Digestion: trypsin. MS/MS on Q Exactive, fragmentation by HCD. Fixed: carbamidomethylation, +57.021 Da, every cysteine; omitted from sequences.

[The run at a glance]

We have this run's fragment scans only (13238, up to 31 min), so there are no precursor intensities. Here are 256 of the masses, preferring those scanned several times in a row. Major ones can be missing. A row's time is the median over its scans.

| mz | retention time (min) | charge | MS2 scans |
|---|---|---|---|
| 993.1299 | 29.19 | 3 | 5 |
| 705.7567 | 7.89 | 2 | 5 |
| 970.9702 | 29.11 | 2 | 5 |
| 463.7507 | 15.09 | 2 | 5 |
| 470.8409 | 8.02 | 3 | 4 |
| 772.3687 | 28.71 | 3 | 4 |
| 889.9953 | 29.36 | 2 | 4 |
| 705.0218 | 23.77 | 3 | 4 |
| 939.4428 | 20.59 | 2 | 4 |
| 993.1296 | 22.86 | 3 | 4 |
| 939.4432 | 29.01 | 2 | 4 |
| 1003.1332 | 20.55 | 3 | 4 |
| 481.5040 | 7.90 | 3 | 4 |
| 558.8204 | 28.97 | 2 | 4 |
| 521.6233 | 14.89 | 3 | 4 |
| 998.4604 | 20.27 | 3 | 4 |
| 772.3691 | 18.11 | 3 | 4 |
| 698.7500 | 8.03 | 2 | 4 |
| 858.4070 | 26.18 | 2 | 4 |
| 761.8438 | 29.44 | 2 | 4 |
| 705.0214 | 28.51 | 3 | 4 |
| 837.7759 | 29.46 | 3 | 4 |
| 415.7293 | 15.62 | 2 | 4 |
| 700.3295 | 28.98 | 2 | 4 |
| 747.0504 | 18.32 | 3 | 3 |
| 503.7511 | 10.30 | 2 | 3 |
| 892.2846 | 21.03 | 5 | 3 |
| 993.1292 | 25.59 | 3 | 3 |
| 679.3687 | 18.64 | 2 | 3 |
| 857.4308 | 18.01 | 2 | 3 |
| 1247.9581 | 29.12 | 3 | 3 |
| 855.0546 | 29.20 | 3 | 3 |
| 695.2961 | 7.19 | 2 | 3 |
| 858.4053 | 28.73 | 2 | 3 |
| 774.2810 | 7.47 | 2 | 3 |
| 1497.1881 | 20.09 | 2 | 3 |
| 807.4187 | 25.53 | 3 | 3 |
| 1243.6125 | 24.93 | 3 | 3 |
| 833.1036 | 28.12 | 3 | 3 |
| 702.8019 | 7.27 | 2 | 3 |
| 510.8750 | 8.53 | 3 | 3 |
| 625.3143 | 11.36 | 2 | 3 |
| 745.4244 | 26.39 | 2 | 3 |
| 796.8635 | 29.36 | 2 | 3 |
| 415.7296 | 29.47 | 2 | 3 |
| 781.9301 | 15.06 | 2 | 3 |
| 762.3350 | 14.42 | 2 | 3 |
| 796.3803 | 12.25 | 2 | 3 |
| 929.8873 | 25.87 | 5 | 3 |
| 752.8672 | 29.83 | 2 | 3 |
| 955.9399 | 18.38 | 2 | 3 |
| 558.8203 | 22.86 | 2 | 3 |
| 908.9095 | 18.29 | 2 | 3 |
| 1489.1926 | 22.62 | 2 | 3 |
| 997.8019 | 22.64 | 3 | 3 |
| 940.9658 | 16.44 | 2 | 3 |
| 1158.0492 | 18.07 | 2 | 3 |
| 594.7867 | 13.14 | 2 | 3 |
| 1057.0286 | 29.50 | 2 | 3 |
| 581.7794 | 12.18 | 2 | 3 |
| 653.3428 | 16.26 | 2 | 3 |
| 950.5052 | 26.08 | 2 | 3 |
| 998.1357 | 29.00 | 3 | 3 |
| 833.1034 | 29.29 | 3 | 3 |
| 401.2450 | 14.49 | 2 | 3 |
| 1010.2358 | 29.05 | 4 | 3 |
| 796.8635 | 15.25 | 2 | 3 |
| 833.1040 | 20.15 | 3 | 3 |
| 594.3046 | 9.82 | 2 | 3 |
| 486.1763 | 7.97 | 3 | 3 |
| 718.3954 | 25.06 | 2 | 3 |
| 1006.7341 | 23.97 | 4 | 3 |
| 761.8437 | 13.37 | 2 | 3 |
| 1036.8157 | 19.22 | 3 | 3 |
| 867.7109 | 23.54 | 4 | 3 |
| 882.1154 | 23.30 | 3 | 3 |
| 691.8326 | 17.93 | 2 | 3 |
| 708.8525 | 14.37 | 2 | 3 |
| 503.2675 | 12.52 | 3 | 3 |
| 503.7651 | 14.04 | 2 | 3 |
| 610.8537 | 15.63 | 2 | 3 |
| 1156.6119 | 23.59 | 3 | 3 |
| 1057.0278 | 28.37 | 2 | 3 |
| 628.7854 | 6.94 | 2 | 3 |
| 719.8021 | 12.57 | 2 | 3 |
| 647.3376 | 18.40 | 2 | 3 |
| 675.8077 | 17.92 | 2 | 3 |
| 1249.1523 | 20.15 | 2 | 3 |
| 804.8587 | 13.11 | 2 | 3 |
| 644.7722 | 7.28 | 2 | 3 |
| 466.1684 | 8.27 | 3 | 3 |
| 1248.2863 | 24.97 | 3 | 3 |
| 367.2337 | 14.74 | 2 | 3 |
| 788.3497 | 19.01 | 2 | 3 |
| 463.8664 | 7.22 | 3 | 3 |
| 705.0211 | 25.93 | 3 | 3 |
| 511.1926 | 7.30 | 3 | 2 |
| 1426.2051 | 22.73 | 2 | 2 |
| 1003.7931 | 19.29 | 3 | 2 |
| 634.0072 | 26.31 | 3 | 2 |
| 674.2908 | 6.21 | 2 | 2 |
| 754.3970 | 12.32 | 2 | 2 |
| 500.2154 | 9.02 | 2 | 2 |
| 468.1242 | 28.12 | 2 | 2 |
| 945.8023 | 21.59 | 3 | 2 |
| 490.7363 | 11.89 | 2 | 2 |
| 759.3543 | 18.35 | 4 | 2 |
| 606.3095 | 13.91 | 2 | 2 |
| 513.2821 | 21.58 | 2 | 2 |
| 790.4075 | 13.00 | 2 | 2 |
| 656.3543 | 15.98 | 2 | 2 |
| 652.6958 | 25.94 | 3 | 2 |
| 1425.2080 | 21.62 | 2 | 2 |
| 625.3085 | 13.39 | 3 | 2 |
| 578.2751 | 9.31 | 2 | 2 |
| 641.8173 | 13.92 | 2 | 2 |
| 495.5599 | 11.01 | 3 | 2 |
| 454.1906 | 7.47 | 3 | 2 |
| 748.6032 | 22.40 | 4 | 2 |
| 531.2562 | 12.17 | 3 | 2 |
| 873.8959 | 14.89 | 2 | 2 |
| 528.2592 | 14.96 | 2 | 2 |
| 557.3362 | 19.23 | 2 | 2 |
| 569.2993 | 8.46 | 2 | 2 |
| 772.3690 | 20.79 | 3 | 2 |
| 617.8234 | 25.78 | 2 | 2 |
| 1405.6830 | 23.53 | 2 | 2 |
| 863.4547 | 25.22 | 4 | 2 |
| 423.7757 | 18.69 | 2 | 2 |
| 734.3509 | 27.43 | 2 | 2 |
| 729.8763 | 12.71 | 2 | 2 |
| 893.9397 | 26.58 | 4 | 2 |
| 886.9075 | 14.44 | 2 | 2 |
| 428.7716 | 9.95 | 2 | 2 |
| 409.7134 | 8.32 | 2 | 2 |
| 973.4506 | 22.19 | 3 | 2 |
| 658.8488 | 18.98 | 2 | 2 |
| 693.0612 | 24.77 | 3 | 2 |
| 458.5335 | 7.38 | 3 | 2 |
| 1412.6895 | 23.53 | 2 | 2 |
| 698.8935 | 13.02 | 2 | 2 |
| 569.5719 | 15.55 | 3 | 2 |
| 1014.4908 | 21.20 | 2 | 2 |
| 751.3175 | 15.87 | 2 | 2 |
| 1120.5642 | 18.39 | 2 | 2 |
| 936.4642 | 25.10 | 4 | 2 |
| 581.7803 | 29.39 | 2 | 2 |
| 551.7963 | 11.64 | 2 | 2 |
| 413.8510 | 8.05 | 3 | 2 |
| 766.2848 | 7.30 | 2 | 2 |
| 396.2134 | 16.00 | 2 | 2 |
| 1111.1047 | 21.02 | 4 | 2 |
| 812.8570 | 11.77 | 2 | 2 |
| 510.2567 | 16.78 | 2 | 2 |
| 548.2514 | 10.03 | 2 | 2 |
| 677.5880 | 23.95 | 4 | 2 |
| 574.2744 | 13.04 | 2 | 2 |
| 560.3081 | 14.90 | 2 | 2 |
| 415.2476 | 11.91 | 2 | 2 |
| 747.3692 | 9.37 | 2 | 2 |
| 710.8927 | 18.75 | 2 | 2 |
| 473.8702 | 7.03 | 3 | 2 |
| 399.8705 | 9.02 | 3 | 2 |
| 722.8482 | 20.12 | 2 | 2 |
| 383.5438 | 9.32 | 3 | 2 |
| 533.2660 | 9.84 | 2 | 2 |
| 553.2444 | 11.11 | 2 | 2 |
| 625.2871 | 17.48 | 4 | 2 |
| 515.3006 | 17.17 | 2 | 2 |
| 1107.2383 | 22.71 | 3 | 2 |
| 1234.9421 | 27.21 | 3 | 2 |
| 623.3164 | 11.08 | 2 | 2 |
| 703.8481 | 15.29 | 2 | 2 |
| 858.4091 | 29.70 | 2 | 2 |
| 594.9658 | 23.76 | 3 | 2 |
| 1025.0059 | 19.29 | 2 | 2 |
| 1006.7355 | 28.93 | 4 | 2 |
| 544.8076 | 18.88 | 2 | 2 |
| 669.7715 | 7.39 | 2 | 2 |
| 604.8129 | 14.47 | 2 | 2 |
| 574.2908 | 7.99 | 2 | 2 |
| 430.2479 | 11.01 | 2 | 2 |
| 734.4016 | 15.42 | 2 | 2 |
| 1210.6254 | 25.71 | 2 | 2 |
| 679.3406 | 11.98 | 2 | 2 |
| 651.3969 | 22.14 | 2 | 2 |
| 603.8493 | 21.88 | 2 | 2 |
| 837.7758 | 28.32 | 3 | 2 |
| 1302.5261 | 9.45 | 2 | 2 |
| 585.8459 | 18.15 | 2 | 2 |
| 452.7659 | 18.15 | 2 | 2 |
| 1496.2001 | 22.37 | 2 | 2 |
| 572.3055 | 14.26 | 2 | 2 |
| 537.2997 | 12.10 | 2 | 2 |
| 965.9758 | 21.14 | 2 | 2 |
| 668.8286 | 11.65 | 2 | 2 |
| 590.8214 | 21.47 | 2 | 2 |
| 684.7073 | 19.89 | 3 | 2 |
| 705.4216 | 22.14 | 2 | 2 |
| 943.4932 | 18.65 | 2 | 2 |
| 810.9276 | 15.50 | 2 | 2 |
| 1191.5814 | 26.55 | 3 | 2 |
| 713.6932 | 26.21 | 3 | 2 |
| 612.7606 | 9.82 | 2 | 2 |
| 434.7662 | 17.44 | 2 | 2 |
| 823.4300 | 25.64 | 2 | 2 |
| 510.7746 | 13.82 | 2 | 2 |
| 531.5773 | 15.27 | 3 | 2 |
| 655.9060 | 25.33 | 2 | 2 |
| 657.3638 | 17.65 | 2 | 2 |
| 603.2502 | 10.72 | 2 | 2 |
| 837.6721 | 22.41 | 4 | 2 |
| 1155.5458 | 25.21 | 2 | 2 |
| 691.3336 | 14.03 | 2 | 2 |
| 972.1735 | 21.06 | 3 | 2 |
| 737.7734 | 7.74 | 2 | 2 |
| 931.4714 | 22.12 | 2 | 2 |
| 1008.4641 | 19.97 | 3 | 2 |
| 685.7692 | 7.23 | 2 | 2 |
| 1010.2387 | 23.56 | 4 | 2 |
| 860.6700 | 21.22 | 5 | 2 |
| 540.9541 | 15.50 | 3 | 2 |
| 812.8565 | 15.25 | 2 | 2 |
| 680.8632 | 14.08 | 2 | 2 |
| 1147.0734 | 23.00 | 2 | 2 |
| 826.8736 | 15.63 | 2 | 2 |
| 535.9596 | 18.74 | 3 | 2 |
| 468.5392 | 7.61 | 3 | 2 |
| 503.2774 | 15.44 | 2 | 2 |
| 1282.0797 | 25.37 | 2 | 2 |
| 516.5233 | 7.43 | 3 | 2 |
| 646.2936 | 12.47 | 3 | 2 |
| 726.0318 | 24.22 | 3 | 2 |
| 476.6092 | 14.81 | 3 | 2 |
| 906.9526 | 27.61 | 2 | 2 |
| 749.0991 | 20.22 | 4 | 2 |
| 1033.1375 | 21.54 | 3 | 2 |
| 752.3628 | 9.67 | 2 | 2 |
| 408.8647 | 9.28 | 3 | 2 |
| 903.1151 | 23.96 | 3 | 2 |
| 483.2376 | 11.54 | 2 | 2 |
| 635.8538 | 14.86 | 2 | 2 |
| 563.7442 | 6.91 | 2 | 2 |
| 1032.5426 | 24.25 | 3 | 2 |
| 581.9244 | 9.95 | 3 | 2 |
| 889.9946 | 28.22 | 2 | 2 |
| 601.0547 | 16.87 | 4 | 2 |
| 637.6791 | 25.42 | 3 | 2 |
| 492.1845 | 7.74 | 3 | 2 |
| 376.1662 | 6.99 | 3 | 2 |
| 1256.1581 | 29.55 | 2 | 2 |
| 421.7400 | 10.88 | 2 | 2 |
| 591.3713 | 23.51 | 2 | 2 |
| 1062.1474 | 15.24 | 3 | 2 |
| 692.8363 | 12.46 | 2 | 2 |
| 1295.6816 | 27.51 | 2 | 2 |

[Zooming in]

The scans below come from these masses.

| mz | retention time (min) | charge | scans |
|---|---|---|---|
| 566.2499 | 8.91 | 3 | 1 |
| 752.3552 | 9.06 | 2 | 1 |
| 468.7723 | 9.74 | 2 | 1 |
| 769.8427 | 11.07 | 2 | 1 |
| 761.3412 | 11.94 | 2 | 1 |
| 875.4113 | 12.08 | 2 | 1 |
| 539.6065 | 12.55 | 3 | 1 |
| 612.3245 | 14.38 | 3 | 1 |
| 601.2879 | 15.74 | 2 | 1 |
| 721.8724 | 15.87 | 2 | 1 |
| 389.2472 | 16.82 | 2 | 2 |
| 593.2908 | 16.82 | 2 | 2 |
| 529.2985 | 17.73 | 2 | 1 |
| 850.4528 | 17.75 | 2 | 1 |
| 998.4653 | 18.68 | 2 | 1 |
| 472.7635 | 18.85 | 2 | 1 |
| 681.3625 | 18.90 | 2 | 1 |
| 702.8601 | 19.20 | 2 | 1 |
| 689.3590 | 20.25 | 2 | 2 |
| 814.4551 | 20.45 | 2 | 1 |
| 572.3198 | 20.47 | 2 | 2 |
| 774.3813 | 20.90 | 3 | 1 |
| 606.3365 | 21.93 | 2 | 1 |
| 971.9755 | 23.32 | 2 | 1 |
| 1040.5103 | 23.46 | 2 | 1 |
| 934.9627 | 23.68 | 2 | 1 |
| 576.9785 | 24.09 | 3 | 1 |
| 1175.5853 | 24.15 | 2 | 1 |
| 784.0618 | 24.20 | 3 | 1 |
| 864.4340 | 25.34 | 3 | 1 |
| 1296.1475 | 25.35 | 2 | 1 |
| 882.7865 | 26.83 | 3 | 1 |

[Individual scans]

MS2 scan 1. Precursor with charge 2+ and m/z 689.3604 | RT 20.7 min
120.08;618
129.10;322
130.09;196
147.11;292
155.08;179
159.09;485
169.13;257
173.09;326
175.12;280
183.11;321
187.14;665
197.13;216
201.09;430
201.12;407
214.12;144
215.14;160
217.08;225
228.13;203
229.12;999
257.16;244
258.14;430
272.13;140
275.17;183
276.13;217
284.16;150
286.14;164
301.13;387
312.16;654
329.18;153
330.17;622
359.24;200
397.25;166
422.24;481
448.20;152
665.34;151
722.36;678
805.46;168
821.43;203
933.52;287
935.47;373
ID: IDTINVGGWFQK
Posterior probability: 99%
Annotation: 229.12 -> b2, 722.36 -> y6, 187.14 -> int TI-CO, 312.16 -> b3-H2O, 330.17 -> b3, 120.08 -> immonium F, 159.09 -> immonium W, 422.24 -> y3, 258.14 -> y2-NH3, 201.12 -> a2, 301.13 -> int GGW, 935.47 -> y8, 129.10 -> y1-H2O, 147.11 -> y1, 257.16 -> y2-H2O, 217.08 -> int DT, 276.13 -> int FQ, 197.13 -> int TI-H2O, 821.43 -> y7, 228.13 -> int IN, 130.09 -> y1-NH3, 275.17 -> y2, 215.14 -> int TI, 329.18 -> int TIN, 448.20 -> int GGWF, 665.34 -> y5, 214.12 -> int NV

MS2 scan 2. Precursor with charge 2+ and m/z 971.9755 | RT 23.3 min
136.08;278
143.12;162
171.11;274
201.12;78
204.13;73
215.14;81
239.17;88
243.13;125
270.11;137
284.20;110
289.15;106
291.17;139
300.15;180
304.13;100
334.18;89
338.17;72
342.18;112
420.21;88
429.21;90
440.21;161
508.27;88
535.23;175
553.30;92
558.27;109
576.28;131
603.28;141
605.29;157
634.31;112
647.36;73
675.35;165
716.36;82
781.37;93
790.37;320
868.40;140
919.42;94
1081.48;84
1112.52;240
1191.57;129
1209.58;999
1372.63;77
ID: IGLEGTYPPFSFVDESGK
Posterior probability: 99%
Annotation: 1209.58 -> y11, 136.08 -> immonium Y, 171.11 -> b2, 1112.52 -> y10, 300.15 -> int GLE, 535.23 -> y5, 675.35 -> int PPFSFV, 143.12 -> a2, 605.29 -> y11++, 868.40 -> y8, 291.17 -> y3, 576.28 -> int PPFSF, 1191.57 -> y11-H2O, 243.13 -> int LE, 634.31 -> y6, 342.18 -> int PPF, 284.20 -> b3, 781.37 -> y7, 553.30 -> b6-H2O, 429.21 -> int PPFS, 334.18 -> int SFV, 420.21 -> y4, 716.36 -> b7-H2O, 215.14 -> int LE-CO, 1372.63 -> y12, 204.13 -> y2

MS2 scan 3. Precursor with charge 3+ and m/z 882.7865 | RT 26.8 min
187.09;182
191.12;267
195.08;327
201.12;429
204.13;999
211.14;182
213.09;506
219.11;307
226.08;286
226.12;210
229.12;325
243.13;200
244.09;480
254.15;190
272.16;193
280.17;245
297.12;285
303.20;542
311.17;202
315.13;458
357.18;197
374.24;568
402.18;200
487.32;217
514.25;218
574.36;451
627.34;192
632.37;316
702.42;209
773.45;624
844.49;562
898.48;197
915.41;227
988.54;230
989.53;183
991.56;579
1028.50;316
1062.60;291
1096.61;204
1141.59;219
ID: AGWSLGDLDLIEANEAFAAQSLAVGK
Posterior probability: 99%
Annotation: 204.13 -> y2, 773.45 -> y8, 991.56 -> y10, 374.24 -> y4, 844.49 -> y9, 303.20 -> y3, 244.09 -> int NE, 574.36 -> y6, 201.12 -> int SL, 229.12 -> int DL, 1028.50 -> b10, 219.11 -> int AF, 1062.60 -> y11, 226.08 -> int NE-H2O, 191.12 -> int AF-CO, 1141.59 -> b11, 487.32 -> y5, 702.42 -> y7, 243.13 -> int IE, 402.18 -> b4, 272.16 -> int SLA, 254.15 -> int SLA-H2O

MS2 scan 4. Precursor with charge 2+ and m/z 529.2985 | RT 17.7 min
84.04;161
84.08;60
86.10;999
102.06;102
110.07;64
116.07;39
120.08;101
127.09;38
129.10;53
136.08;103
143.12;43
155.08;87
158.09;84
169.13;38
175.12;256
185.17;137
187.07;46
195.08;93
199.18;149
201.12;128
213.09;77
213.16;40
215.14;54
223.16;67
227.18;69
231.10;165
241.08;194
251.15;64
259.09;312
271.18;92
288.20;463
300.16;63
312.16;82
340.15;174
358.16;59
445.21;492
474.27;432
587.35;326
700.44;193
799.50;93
ID: EEVLLGEIR
Posterior probability: 99%
Annotation: 86.10 -> immonium L/I, 288.20 -> y2, 474.27 -> y4, 587.35 -> y5, 259.09 -> b2, 175.12 -> y1, 241.08 -> b2-H2O, 700.44 -> y6, 340.15 -> b3-H2O, 231.10 -> a2, 84.04 -> immonium E-H2O, 199.18 -> int LL-CO, 185.17 -> int VL-CO, 102.06 -> a1, 799.50 -> y7, 271.18 -> y2-NH3, 158.09 -> y1-NH3, 227.18 -> int LL, 300.16 -> int LGE, 358.16 -> b3, 187.07 -> int GE, 213.16 -> int VL

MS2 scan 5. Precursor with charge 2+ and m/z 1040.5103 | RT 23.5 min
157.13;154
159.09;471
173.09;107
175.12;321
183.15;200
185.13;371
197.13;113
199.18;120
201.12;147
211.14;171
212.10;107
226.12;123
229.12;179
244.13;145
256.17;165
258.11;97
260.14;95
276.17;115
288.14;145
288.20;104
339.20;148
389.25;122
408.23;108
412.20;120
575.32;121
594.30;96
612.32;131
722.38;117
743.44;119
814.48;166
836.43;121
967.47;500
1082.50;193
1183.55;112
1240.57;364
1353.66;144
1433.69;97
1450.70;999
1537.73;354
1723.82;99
ID: IAATWSPLGTDMNFGEITR
Posterior probability: 99%
Annotation: 1450.70 -> y13, 967.47 -> y8, 159.09 -> immonium W, 185.13 -> b2, 1240.57 -> y11, 1537.73 -> y14, 175.12 -> y1, 183.15 -> int PL-CO, 1082.50 -> y9, 211.14 -> int PL, 256.17 -> b3, 157.13 -> a2, 339.20 -> b4-H2O, 244.13 -> int AAT, 288.14 -> int TW, 1353.66 -> y12, 612.32 -> b6-H2O, 226.12 -> int AAT-H2O, 389.25 -> y3, 836.43 -> y7, 575.32 -> y5, 722.38 -> y6, 276.17 -> y2, 1183.55 -> y10, 173.09 -> int AT, 1723.82 -> y15, 1433.69 -> y13-NH3, 260.14 -> int TW-CO

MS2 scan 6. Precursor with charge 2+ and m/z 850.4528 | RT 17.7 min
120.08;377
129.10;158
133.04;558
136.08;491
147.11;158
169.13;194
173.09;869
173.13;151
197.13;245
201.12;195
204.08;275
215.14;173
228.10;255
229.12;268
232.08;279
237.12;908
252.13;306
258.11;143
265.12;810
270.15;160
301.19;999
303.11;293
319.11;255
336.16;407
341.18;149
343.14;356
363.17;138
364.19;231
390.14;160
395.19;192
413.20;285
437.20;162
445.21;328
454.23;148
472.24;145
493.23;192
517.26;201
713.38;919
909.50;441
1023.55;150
ID: TYVELANPVPVSEPGK
Posterior probability: 99%
Annotation: 301.19 -> y3, 713.38 -> y7, 237.12 -> a2, 265.12 -> b2, 136.08 -> immonium Y, 909.50 -> y9, 413.20 -> y4-NH3, 229.12 -> int VE, 197.13 -> int PV, 364.19 -> b3, 517.26 -> y5, 201.12 -> int VE-CO, 169.13 -> int PV-CO, 493.23 -> b4, 129.10 -> y1-H2O, 147.11 -> y1, 1023.55 -> y10

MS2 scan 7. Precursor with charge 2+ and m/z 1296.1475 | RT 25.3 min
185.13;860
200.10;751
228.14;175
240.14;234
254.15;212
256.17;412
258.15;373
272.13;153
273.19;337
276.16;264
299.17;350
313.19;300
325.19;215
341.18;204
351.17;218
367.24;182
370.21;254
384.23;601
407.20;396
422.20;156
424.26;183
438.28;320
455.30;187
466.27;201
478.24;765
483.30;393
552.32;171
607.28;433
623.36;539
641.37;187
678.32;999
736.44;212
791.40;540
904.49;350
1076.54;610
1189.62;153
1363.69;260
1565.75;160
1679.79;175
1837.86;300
ID: AIAQVGTISANSDSSIGDIIAEAMEK
Posterior probability: 99%
Annotation: 678.32 -> y6, 185.13 -> b2, 478.24 -> y4, 200.10 -> int AQ, 1076.54 -> y10, 384.23 -> b4, 791.40 -> y7, 623.36 -> b7-H2O, 607.28 -> y5, 256.17 -> b3, 407.20 -> y3, 483.30 -> b5, 258.15 -> y2-H2O, 299.17 -> int AQV, 904.49 -> y8, 313.19 -> int IAQ, 1837.86 -> y18, 276.16 -> y2, 1363.69 -> y13, 736.44 -> b8-H2O, 466.27 -> b5-NH3, 455.30 -> a5, 641.37 -> b7, 228.14 -> int QV, 1679.79 -> y16, 1565.75 -> y15, 1189.62 -> y11, 272.13 -> int AEA

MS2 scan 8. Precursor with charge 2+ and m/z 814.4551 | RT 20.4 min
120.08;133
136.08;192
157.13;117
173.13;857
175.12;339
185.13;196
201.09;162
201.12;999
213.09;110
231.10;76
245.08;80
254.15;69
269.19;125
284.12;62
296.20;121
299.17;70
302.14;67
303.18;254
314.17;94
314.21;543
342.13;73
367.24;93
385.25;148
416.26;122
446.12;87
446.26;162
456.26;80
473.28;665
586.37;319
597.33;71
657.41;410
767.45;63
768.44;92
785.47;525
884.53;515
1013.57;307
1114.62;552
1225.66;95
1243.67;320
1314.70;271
ID: SLLAETEVQAIGLGAR
Posterior probability: 99%
Annotation: 201.12 -> b2, 173.13 -> a2, 473.28 -> y5, 1114.62 -> y11, 314.21 -> b3, 785.47 -> y8, 884.53 -> y9, 657.41 -> y7, 175.12 -> y1, 1243.67 -> y12, 586.37 -> y6, 1013.57 -> y10, 1314.70 -> y13, 303.18 -> y3, 185.13 -> int LA, 201.09 -> int AE, 385.25 -> b4, 416.26 -> y4, 296.20 -> b3-H2O, 157.13 -> int LA-CO, 213.09 -> int ET-H2O, 1225.66 -> y12-H2O, 314.17 -> int LAE, 367.24 -> b4-H2O, 768.44 -> y8-NH3, 456.26 -> y5-NH3, 231.10 -> int ET, 597.33 -> b6-H2O, 299.17 -> int VQA, 302.14 -> int AET, 284.12 -> int AET-H2O

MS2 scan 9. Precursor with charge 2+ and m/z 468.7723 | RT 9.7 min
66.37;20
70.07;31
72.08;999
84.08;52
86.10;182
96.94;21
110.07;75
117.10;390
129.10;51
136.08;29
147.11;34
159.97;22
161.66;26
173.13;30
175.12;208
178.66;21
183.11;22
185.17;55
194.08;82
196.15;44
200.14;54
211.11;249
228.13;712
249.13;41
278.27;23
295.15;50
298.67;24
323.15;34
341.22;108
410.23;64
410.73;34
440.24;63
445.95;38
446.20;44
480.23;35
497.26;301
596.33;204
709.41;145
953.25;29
ID: VQLVGGAHR
Posterior probability: 99%
Annotation: 72.08 -> immonium V, 228.13 -> b2, 497.26 -> y5, 211.11 -> b2-NH3, 175.12 -> y1, 596.33 -> y6, 86.10 -> immonium L/I, 709.41 -> y7, 341.22 -> b3, 110.07 -> immonium H, 440.24 -> y4, 200.14 -> a2, 295.15 -> y2-NH3, 249.13 -> y5++, 480.23 -> y5-NH3, 323.15 -> int GGAH, 410.73 -> y8-NH3++, 298.67 -> y6++

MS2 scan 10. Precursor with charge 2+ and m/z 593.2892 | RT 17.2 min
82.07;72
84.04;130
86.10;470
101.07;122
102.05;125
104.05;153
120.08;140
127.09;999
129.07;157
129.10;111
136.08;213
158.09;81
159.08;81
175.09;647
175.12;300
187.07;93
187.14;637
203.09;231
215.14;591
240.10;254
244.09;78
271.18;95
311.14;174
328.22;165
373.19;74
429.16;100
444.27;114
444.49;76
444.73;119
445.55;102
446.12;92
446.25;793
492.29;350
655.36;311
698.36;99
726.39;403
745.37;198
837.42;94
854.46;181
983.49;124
ID: AMEQAYGFLR
Posterior probability: 99%
Annotation: 175.09 -> a2, 86.10 -> immonium L/I, 726.39 -> y6, 492.29 -> y4, 655.36 -> y5, 175.12 -> y1, 203.09 -> b2, 136.08 -> immonium Y, 854.46 -> y7, 104.05 -> immonium M, 120.08 -> immonium F, 84.04 -> immonium E-H2O, 102.05 -> immonium E, 983.49 -> y8, 101.07 -> immonium Q, 271.18 -> y2-NH3, 837.42 -> y7-NH3, 158.09 -> y1-NH3

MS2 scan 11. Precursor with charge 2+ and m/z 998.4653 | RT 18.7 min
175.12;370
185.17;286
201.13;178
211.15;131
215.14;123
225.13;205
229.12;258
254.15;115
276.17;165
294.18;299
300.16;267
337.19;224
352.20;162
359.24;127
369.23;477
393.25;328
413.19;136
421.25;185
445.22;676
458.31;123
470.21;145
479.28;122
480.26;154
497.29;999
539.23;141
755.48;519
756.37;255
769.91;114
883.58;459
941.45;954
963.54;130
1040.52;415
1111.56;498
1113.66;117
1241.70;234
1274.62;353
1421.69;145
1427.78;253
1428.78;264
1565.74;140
ID: ELGMGSFYAVGQGSDQPPR
Posterior probability: 99%
Annotation: 497.29 -> y4, 941.45 -> y9, 1111.56 -> y11, 369.23 -> y3, 1040.52 -> y10, 175.12 -> y1, 1274.62 -> y12, 300.16 -> b3, 756.37 -> y7, 225.13 -> b2-H2O, 352.20 -> y3-NH3, 480.26 -> y4-NH3, 1421.69 -> y13, 470.21 -> b5-H2O, 1565.74 -> y15, 413.19 -> b4-H2O, 215.14 -> a2, 479.28 -> y4-H2O

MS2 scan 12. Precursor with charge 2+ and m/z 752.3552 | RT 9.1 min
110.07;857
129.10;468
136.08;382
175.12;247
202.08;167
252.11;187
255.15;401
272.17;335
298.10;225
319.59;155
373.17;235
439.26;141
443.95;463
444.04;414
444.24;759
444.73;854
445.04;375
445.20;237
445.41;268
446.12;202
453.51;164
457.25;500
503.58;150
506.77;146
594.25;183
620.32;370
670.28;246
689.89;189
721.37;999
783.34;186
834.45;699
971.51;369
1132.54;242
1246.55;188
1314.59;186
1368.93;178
ID: KEDCHLTYGQPR
Posterior probability: 99%
Annotation: 721.37 -> y6, 110.07 -> immonium H, 834.45 -> y7, 457.25 -> y4, 255.15 -> y2-NH3, 136.08 -> immonium Y, 620.32 -> y5, 971.51 -> y8, 272.17 -> y2, 175.12 -> y1, 373.17 -> b3, 298.10 -> int CH, 783.34 -> b6

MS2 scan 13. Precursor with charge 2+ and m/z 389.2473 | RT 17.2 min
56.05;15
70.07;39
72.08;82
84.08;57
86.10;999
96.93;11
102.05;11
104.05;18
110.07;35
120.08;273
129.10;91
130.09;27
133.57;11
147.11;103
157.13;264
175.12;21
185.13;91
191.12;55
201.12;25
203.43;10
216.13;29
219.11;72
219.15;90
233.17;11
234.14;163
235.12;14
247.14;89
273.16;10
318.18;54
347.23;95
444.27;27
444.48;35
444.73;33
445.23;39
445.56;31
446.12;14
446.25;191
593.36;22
ID: LAFVLSK
Posterior probability: 45%
Annotation: 86.10 -> immonium L/I, 120.08 -> immonium F, 157.13 -> a2, 234.14 -> y2, 147.11 -> y1, 347.23 -> y3, 129.10 -> y1-H2O, 185.13 -> b2, 219.15 -> int FV-CO, 247.14 -> int FV, 72.08 -> immonium V, 219.11 -> int AF, 84.08 -> immonium K-NH3, 191.12 -> int AF-CO, 318.18 -> int AFV, 216.13 -> y2-H2O, 130.09 -> y1-NH3, 201.12 -> int LS, 593.36 -> y5

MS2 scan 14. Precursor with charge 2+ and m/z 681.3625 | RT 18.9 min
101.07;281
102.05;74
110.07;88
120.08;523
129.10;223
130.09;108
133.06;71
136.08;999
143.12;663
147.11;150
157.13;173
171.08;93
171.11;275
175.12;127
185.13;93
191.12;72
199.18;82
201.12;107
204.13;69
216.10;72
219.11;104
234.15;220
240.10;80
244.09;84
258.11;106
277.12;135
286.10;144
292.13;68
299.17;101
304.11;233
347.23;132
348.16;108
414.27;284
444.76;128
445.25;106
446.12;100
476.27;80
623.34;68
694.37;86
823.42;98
ID: STDLISIEEGIGK
Posterior probability: 90%
Annotation: 304.11 -> b3, 129.10 -> y1-H2O, 147.11 -> y1, 286.10 -> b3-H2O, 130.09 -> y1-NH3, 171.08 -> b2-H2O, 102.05 -> immonium E, 204.13 -> y2

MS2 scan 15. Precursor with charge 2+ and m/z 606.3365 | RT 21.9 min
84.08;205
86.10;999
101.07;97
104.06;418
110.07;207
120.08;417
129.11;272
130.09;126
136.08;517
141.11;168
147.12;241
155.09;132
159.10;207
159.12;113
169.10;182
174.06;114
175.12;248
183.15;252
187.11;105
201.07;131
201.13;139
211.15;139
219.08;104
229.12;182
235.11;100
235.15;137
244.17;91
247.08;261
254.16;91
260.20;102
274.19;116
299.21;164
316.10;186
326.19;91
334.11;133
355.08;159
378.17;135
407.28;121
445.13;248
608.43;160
ID: unassigned

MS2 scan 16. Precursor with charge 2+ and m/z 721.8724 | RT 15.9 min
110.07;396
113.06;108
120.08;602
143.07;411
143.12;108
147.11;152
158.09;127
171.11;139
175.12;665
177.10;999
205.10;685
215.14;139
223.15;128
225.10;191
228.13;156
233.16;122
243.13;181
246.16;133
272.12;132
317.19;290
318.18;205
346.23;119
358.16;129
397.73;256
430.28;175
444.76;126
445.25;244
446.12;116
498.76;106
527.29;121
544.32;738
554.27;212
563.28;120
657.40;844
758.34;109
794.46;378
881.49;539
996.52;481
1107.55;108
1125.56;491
ID: GFIEDSHLNIAAR
Posterior probability: 99%
Annotation: 177.10 -> a2, 657.40 -> y6, 544.32 -> y5, 205.10 -> b2, 175.12 -> y1, 120.08 -> immonium F, 881.49 -> y8, 1125.56 -> y10, 996.52 -> y9, 110.07 -> immonium H, 794.46 -> y7, 317.19 -> y3, 397.73 -> y7++, 318.18 -> b3, 225.10 -> int SH, 243.13 -> int IE, 430.28 -> y4, 228.13 -> int LN, 215.14 -> int IE-CO, 246.16 -> y2, 358.16 -> int IED, 158.09 -> y1-NH3, 527.29 -> y5-NH3, 563.28 -> y10++, 1107.55 -> y10-H2O, 498.76 -> y9++

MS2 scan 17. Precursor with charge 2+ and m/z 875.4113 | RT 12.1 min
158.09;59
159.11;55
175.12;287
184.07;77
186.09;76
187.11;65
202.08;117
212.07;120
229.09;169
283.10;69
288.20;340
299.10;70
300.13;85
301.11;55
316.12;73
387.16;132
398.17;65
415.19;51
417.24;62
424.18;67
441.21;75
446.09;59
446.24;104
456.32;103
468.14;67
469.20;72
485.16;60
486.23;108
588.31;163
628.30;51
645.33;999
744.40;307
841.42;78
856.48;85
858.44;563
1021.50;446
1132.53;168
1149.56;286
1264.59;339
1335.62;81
ID: VSNNADQYNVGGNEIR
Posterior probability: 99%
Annotation: 645.33 -> y6, 858.44 -> y8, 1021.50 -> y9, 288.20 -> y2, 1264.59 -> y11, 744.40 -> y7, 175.12 -> y1, 1149.56 -> y10, 229.09 -> int NN, 1132.53 -> y10-NH3, 588.31 -> y5, 387.16 -> int SNNA, 202.08 -> int SN, 486.23 -> b5, 300.13 -> int NNA, 1335.62 -> y12, 841.42 -> y8-NH3, 184.07 -> int SN-H2O, 186.09 -> int NA, 316.12 -> int SNN, 469.20 -> b5-NH3, 187.11 -> b2, 417.24 -> y3, 158.09 -> y1-NH3, 159.11 -> a2, 301.11 -> int NAD, 415.19 -> b4, 628.30 -> y6-NH3

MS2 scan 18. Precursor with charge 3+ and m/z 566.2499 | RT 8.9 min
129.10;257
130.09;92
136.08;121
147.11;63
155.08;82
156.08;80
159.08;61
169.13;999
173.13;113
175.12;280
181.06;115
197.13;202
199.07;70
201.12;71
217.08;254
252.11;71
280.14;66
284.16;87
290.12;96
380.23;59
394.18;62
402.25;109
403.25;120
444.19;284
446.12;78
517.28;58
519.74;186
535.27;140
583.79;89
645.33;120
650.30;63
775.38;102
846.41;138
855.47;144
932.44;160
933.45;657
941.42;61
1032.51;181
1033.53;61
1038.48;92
ID: DENGDKPGPHDLSCR
Posterior probability: 99%
Annotation: 175.12 -> y1, 217.08 -> a2, 519.74 -> y9++, 535.27 -> y4, 1038.48 -> y9, 583.79 -> y10++, 650.30 -> y5, 394.18 -> y6++, 941.42 -> y8

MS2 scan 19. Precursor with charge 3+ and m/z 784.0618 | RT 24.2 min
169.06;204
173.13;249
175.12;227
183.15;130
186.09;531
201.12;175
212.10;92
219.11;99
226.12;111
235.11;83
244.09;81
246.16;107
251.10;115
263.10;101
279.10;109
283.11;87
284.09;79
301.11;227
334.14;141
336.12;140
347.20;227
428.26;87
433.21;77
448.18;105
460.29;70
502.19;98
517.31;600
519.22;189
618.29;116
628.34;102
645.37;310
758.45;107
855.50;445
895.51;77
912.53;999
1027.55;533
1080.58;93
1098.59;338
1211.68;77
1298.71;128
ID: NADFAVDYGVSLADGPLQGLTAR
Posterior probability: 99%
Annotation: 912.53 -> y9, 517.31 -> y5, 1027.55 -> y10, 186.09 -> b2, 855.50 -> y8, 1098.59 -> y11, 645.37 -> y6, 173.13 -> int SL-CO, 301.11 -> b3, 175.12 -> y1, 347.20 -> y3, 169.06 -> b2-NH3, 519.22 -> b5, 201.12 -> int SL, 334.14 -> int ADF, 336.12 -> int DYG, 1298.71 -> y13, 618.29 -> b6, 251.10 -> int DY-CO, 279.10 -> int DY, 758.45 -> y7, 246.16 -> y2, 448.18 -> b4, 628.34 -> y6-NH3, 263.10 -> int DF, 219.11 -> int FA, 502.19 -> b5-NH3, 1080.58 -> y11-H2O, 283.11 -> b3-H2O, 428.26 -> y8++, 235.11 -> int DF-CO, 244.09 -> int ADG, 284.09 -> b3-NH3, 895.51 -> y9-NH3, 1211.68 -> y12, 433.21 -> int DFAV, 460.29 -> y4

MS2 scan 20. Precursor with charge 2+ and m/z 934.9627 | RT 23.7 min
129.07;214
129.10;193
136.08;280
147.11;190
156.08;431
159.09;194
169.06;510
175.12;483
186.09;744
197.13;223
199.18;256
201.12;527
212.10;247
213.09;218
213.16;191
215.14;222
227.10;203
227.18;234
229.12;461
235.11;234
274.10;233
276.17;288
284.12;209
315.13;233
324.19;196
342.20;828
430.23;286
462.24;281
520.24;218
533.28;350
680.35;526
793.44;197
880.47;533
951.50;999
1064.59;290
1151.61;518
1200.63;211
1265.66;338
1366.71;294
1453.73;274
ID: GQETSTNSIASIFAWTR
Posterior probability: 99%
Annotation: 951.50 -> y8, 186.09 -> b2, 880.47 -> y7, 201.12 -> int SI, 680.35 -> y5, 1151.61 -> y10, 169.06 -> b2-NH3, 175.12 -> y1, 533.28 -> y4, 1265.66 -> y11, 1366.71 -> y12, 1064.59 -> y9, 276.17 -> y2, 462.24 -> y3, 1453.73 -> y13, 315.13 -> b3, 793.44 -> y6, 159.09 -> immonium W

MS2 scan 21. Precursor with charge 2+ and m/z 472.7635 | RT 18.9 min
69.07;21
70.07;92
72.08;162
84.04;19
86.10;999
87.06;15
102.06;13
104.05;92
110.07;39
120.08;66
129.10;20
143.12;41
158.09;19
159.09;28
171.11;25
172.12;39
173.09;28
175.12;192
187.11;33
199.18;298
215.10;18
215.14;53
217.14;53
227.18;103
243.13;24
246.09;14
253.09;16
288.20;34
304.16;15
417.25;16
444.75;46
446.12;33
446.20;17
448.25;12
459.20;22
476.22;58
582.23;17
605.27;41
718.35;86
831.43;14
ID: ILDWIER
Posterior probability: 95%
Annotation: 86.10 -> immonium L/I, 199.18 -> a2, 175.12 -> y1, 227.18 -> b2, 718.35 -> y5, 215.14 -> int IE-CO, 159.09 -> immonium W, 243.13 -> int IE, 158.09 -> y1-NH3, 84.04 -> immonium E-H2O, 417.25 -> y3, 304.16 -> y2, 831.43 -> y6, 102.06 -> immonium E

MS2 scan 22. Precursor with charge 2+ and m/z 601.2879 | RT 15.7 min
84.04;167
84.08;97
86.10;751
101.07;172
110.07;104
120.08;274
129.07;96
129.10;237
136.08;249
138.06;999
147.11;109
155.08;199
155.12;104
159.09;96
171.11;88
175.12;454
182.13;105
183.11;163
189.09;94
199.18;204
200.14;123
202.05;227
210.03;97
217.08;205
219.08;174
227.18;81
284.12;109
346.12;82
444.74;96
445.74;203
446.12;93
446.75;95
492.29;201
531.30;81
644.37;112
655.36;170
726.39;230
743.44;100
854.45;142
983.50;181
Against scan 10, this peptide measures about 16.00 Da heavier. The peaks in common include that scan's y1, y4, y5, y6, y7 and y8. Moved by the same mass: scan 10's b2 to 219.08.
ID: AM[Oxidation]EQAYGFLR
Posterior probability: 99%
Annotation: 86.10 -> immonium L/I, 175.12 -> y1, 120.08 -> immonium F, 136.08 -> immonium Y, 726.39 -> y6, 492.29 -> y4, 155.08 -> b2-CH4SO, 983.50 -> y8, 219.08 -> b2, 101.07 -> immonium Q, 655.36 -> y5, 84.04 -> immonium E-H2O, 854.45 -> y7, 284.12 -> b3-CH4SO

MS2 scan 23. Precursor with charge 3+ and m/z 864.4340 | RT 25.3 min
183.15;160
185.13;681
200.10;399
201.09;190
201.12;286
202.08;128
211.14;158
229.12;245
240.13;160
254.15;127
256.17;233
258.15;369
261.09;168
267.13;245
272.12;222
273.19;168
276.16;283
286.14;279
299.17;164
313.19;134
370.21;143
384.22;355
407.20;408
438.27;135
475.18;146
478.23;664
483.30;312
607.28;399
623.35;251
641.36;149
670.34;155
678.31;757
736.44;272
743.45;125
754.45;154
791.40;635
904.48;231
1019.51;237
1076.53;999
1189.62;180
The same neutral mass as scan 7, at another charge and at about the same time. The peaks in common include scan 7's y3, y4, y5, y6, y7, y8, y10 and y11.
ID: AIAQVGTISANSDSSIGDIIAEAMEK
Posterior probability: 99%
Annotation: 1076.53 -> y10, 678.31 -> y6, 185.13 -> b2, 478.23 -> y4, 791.40 -> y7, 407.20 -> y3, 607.28 -> y5, 200.10 -> int AQ, 258.15 -> y2-H2O, 384.22 -> b4, 483.30 -> b5, 201.12 -> int IS, 276.16 -> y2, 286.14 -> int IGD, 736.44 -> b8-H2O, 623.35 -> b7-H2O, 229.12 -> int DI, 1019.51 -> y9, 256.17 -> b3, 904.48 -> y8, 272.12 -> int AEA, 201.09 -> int AE, 1189.62 -> y11, 261.09 -> int ME, 299.17 -> int AQV, 754.45 -> b8, 641.36 -> b7, 313.19 -> int IAQ, 202.08 -> int NS

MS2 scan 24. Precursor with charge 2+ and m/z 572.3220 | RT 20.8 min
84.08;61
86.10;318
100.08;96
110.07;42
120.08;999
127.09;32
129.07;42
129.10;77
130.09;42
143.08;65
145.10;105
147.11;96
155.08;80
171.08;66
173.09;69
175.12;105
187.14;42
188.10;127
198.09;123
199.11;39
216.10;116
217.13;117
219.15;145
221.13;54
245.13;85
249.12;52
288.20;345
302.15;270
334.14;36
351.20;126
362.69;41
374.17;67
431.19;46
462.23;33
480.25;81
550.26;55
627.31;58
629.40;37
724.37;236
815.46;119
ID: NTIGELLDIR
Posterior probability: 99%
Annotation: 288.20 -> y2, 86.10 -> immonium L/I, 188.10 -> a2, 198.09 -> b2-H2O, 815.46 -> y7, 216.10 -> b2, 175.12 -> y1, 629.40 -> y5
Looks chimeric with: ATFVPFEGFK, 2+, precursor 571.80. Ions: 147.11 -> y1, 173.09 -> b2, 351.20 -> y3, 480.25 -> y4, 627.31 -> y5, 724.37 -> y6

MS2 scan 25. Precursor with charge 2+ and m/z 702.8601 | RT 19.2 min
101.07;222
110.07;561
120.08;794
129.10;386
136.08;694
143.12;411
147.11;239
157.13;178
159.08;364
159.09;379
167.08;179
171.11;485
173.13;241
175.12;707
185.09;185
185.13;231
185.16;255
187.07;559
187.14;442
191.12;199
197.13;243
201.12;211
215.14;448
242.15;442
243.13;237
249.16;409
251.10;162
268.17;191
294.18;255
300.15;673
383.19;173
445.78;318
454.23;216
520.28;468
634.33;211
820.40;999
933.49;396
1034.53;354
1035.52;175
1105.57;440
ID: DAIATIGENMTLR
Posterior probability: 99%
Annotation: 820.40 -> y7, 175.12 -> y1, 300.15 -> b3, 187.07 -> b2, 1105.57 -> y10, 933.49 -> y8, 159.08 -> a2, 1034.53 -> y9, 454.23 -> b5-H2O, 634.33 -> y5

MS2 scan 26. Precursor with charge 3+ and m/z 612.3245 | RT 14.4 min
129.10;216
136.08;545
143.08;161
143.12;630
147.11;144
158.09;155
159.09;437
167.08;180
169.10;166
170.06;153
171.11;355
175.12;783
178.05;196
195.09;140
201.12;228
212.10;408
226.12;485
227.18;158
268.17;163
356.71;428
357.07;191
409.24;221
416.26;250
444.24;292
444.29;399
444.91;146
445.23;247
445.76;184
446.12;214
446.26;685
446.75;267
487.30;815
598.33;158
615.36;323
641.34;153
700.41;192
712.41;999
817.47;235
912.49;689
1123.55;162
ID: AVVEAHGFTPNPQAAGLR
Posterior probability: 90%
Annotation: 712.41 -> y7, 487.30 -> y5, 175.12 -> y1, 143.12 -> a2, 356.71 -> y7++, 171.11 -> b2, 615.36 -> y6, 416.26 -> y4, 1123.55 -> b11, 598.33 -> y6-NH3, 158.09 -> y1-NH3

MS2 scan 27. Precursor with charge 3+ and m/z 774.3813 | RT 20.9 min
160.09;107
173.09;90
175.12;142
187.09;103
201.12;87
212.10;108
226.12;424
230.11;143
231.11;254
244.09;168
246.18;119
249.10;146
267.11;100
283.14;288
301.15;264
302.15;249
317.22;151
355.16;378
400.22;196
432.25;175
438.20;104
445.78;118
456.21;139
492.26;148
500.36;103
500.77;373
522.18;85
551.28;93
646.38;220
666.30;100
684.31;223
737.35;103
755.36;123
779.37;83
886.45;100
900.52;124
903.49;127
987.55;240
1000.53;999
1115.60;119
ID: ATQVYDQDTWLPQETLDAVK
Posterior probability: 90%
Annotation: 1000.53 -> y9, 226.12 -> int PQ, 355.16 -> int PQE, 500.77 -> y9++, 283.14 -> b3-H2O, 301.15 -> b3, 684.31 -> int PQETLD, 646.38 -> y6, 400.22 -> b4, 432.25 -> y4, 244.09 -> int DQ, 317.22 -> y3, 492.26 -> y9-NH3++, 230.11 -> int TQ, 456.21 -> int PQET, 246.18 -> y2, 212.10 -> int TQ-H2O, 886.45 -> y8-NH3, 173.09 -> b2, 522.18 -> int YDQD

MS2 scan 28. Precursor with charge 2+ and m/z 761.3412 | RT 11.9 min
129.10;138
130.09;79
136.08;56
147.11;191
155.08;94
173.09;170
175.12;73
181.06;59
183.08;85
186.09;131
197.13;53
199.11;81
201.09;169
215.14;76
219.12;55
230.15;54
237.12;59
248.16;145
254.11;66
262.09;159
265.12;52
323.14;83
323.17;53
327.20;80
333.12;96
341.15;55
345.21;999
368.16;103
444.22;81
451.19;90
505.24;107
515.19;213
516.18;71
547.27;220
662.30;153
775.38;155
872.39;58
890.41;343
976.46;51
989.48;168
ID: EAANM[Oxidation]VDLDSDPTK
Posterior probability: 99%
Annotation: 345.21 -> y3, 890.41 -> y8, 547.27 -> y5, 515.19 -> b5-H2O, 147.11 -> y1, 173.09 -> a2, 201.09 -> b2, 989.48 -> y9, 262.09 -> int NM[Oxidation], 775.38 -> y7, 662.30 -> y6, 248.16 -> y2, 129.10 -> y1-H2O, 186.09 -> int AN, 368.16 -> b4-H2O, 333.12 -> int ANM[Oxidation], 183.08 -> b2-H2O, 199.11 -> int PT, 327.20 -> y3-H2O, 130.09 -> y1-NH3, 254.11 -> b3-H2O, 872.39 -> y8-H2O, 230.15 -> y2-H2O

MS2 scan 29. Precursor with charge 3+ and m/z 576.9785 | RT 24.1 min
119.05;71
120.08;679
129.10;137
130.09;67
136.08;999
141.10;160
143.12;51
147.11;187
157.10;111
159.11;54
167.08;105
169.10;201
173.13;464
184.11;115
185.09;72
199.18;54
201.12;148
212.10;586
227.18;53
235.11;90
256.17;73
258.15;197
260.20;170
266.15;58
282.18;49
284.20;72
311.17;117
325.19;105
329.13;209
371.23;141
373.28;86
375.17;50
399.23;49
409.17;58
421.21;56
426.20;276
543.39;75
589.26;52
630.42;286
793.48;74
ID: SLYPNVDFYSGIILK
Posterior probability: 99%
Annotation: 136.08 -> immonium Y, 120.08 -> immonium F, 212.10 -> int PN, 173.13 -> a2, 630.42 -> y6, 426.20 -> int PNVD, 258.15 -> int SGI, 147.11 -> y1, 260.20 -> y2, 201.12 -> b2, 371.23 -> int SGII, 129.10 -> y1-H2O, 311.17 -> int PNV, 184.11 -> int PN-CO, 373.28 -> y3, 543.39 -> y5, 793.48 -> y7, 284.20 -> int GII, 130.09 -> y1-NH3, 421.21 -> int YSGI, 199.18 -> int II-CO, 227.18 -> int II, 375.17 -> int YPN

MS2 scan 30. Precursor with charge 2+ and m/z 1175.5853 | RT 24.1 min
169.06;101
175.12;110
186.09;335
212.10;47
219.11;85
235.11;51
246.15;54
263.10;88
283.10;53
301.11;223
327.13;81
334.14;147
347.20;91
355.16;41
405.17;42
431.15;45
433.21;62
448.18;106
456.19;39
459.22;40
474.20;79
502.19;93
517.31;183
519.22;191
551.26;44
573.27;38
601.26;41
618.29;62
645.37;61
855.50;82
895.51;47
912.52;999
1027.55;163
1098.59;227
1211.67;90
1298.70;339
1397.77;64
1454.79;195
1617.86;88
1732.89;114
The same neutral mass as scan 19, at another charge and at about the same time. Recurring here: that scan's y5, y6, y8, y9, y10, y11, y12 and y13.
ID: NADFAVDYGVSLADGPLQGLTAR
Posterior probability: 99%
Annotation: 912.52 -> y9, 1298.70 -> y13, 186.09 -> b2, 1098.59 -> y11, 301.11 -> b3, 1454.79 -> y15, 519.22 -> b5, 517.31 -> y5, 1027.55 -> y10, 334.14 -> int ADF, 1732.89 -> y17, 175.12 -> y1, 448.18 -> b4, 169.06 -> b2-NH3, 347.20 -> y3, 1211.67 -> y12, 263.10 -> int DF, 1617.86 -> y16, 219.11 -> int FA, 855.50 -> y8, 1397.77 -> y14, 618.29 -> b6, 645.37 -> y6, 246.15 -> y2, 283.10 -> b3-H2O, 235.11 -> int DF-CO, 895.51 -> y9-NH3, 431.15 -> b4-NH3, 405.17 -> int ADFA, 601.26 -> b6-NH3

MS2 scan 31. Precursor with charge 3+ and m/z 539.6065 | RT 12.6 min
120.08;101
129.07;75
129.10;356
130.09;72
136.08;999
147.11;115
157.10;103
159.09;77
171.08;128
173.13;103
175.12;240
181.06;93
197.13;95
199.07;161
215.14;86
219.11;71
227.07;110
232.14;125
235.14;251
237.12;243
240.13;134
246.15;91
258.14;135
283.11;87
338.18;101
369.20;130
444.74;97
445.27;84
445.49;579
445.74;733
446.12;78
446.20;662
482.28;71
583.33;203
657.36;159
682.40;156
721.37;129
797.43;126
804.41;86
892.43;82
ID: VYTGVDGQDVTLHGR
Posterior probability: 99%
Annotation: 136.08 -> immonium Y, 235.14 -> a2, 175.12 -> y1, 583.33 -> y5, 682.40 -> y6, 258.14 -> int TGV, 240.13 -> int TGV-H2O, 369.20 -> y3, 797.43 -> y7, 232.14 -> y2, 482.28 -> y4

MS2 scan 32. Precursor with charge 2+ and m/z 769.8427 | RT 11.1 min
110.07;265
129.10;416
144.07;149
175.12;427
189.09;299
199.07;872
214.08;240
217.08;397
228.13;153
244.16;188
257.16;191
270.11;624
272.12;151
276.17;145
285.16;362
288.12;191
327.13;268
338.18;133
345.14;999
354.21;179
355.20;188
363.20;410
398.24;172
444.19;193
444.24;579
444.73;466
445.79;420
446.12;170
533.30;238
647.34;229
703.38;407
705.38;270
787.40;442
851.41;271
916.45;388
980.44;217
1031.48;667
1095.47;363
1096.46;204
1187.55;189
ID: DTAGVDEGM[Oxidation]NGLSTR
Posterior probability: 99%
Annotation: 345.14 -> b4, 199.07 -> b2-H2O, 1031.48 -> y10-CH4SO, 270.11 -> b3-H2O, 787.40 -> y8-CH4SO, 175.12 -> y1, 363.20 -> y3, 217.08 -> b2, 916.45 -> y9-CH4SO, 1095.47 -> y10, 285.16 -> int NGL, 189.09 -> a2, 851.41 -> y8, 327.13 -> b4-H2O, 533.30 -> y5, 647.34 -> y6, 980.44 -> y9, 288.12 -> b3, 1187.55 -> y12-CH4SO, 228.13 -> int AGV, 272.12 -> int GVD, 276.17 -> y2

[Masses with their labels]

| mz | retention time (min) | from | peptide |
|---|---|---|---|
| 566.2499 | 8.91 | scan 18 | DENGDKPGPHDLSCR |
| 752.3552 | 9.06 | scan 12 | KEDCHLTYGQPR |
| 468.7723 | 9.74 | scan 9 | VQLVGGAHR |
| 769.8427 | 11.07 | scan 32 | DTAGVDEGM[Oxidation]NGLSTR |
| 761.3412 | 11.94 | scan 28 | EAANM[Oxidation]VDLDSDPTK |
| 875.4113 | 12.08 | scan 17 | VSNNADQYNVGGNEIR |
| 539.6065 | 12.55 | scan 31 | VYTGVDGQDVTLHGR |
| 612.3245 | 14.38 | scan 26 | AVVEAHGFTPNPQAAGLR |
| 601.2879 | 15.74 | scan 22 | AM[Oxidation]EQAYGFLR |
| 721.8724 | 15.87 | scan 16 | GFIEDSHLNIAAR |
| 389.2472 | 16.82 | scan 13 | LAFVLSK (only a guess) |
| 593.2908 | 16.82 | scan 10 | AMEQAYGFLR |
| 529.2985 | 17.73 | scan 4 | EEVLLGEIR |
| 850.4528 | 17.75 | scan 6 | TYVELANPVPVSEPGK |
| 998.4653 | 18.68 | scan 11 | ELGMGSFYAVGQGSDQPPR |
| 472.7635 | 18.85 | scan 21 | ILDWIER |
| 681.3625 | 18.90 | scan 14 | STDLISIEEGIGK |
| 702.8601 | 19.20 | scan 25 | DAIATIGENMTLR |
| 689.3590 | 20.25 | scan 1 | IDTINVGGWFQK |
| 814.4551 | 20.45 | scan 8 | SLLAETEVQAIGLGAR |
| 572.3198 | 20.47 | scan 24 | NTIGELLDIR |
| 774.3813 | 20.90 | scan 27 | ATQVYDQDTWLPQETLDAVK |
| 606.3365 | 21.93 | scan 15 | no label |
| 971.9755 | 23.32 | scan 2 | IGLEGTYPPFSFVDESGK |
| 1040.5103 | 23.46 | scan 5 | IAATWSPLGTDMNFGEITR |
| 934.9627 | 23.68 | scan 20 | GQETSTNSIASIFAWTR |
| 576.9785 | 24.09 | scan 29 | SLYPNVDFYSGIILK |
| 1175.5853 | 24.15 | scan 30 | NADFAVDYGVSLADGPLQGLTAR |
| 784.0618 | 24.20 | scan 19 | NADFAVDYGVSLADGPLQGLTAR |
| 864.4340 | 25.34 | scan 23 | AIAQVGTISANSDSSIGDIIAEAMEK |
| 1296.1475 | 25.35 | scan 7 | AIAQVGTISANSDSSIGDIIAEAMEK |
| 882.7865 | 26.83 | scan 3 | AGWSLGDLDLIEANEAFAAQSLAVGK |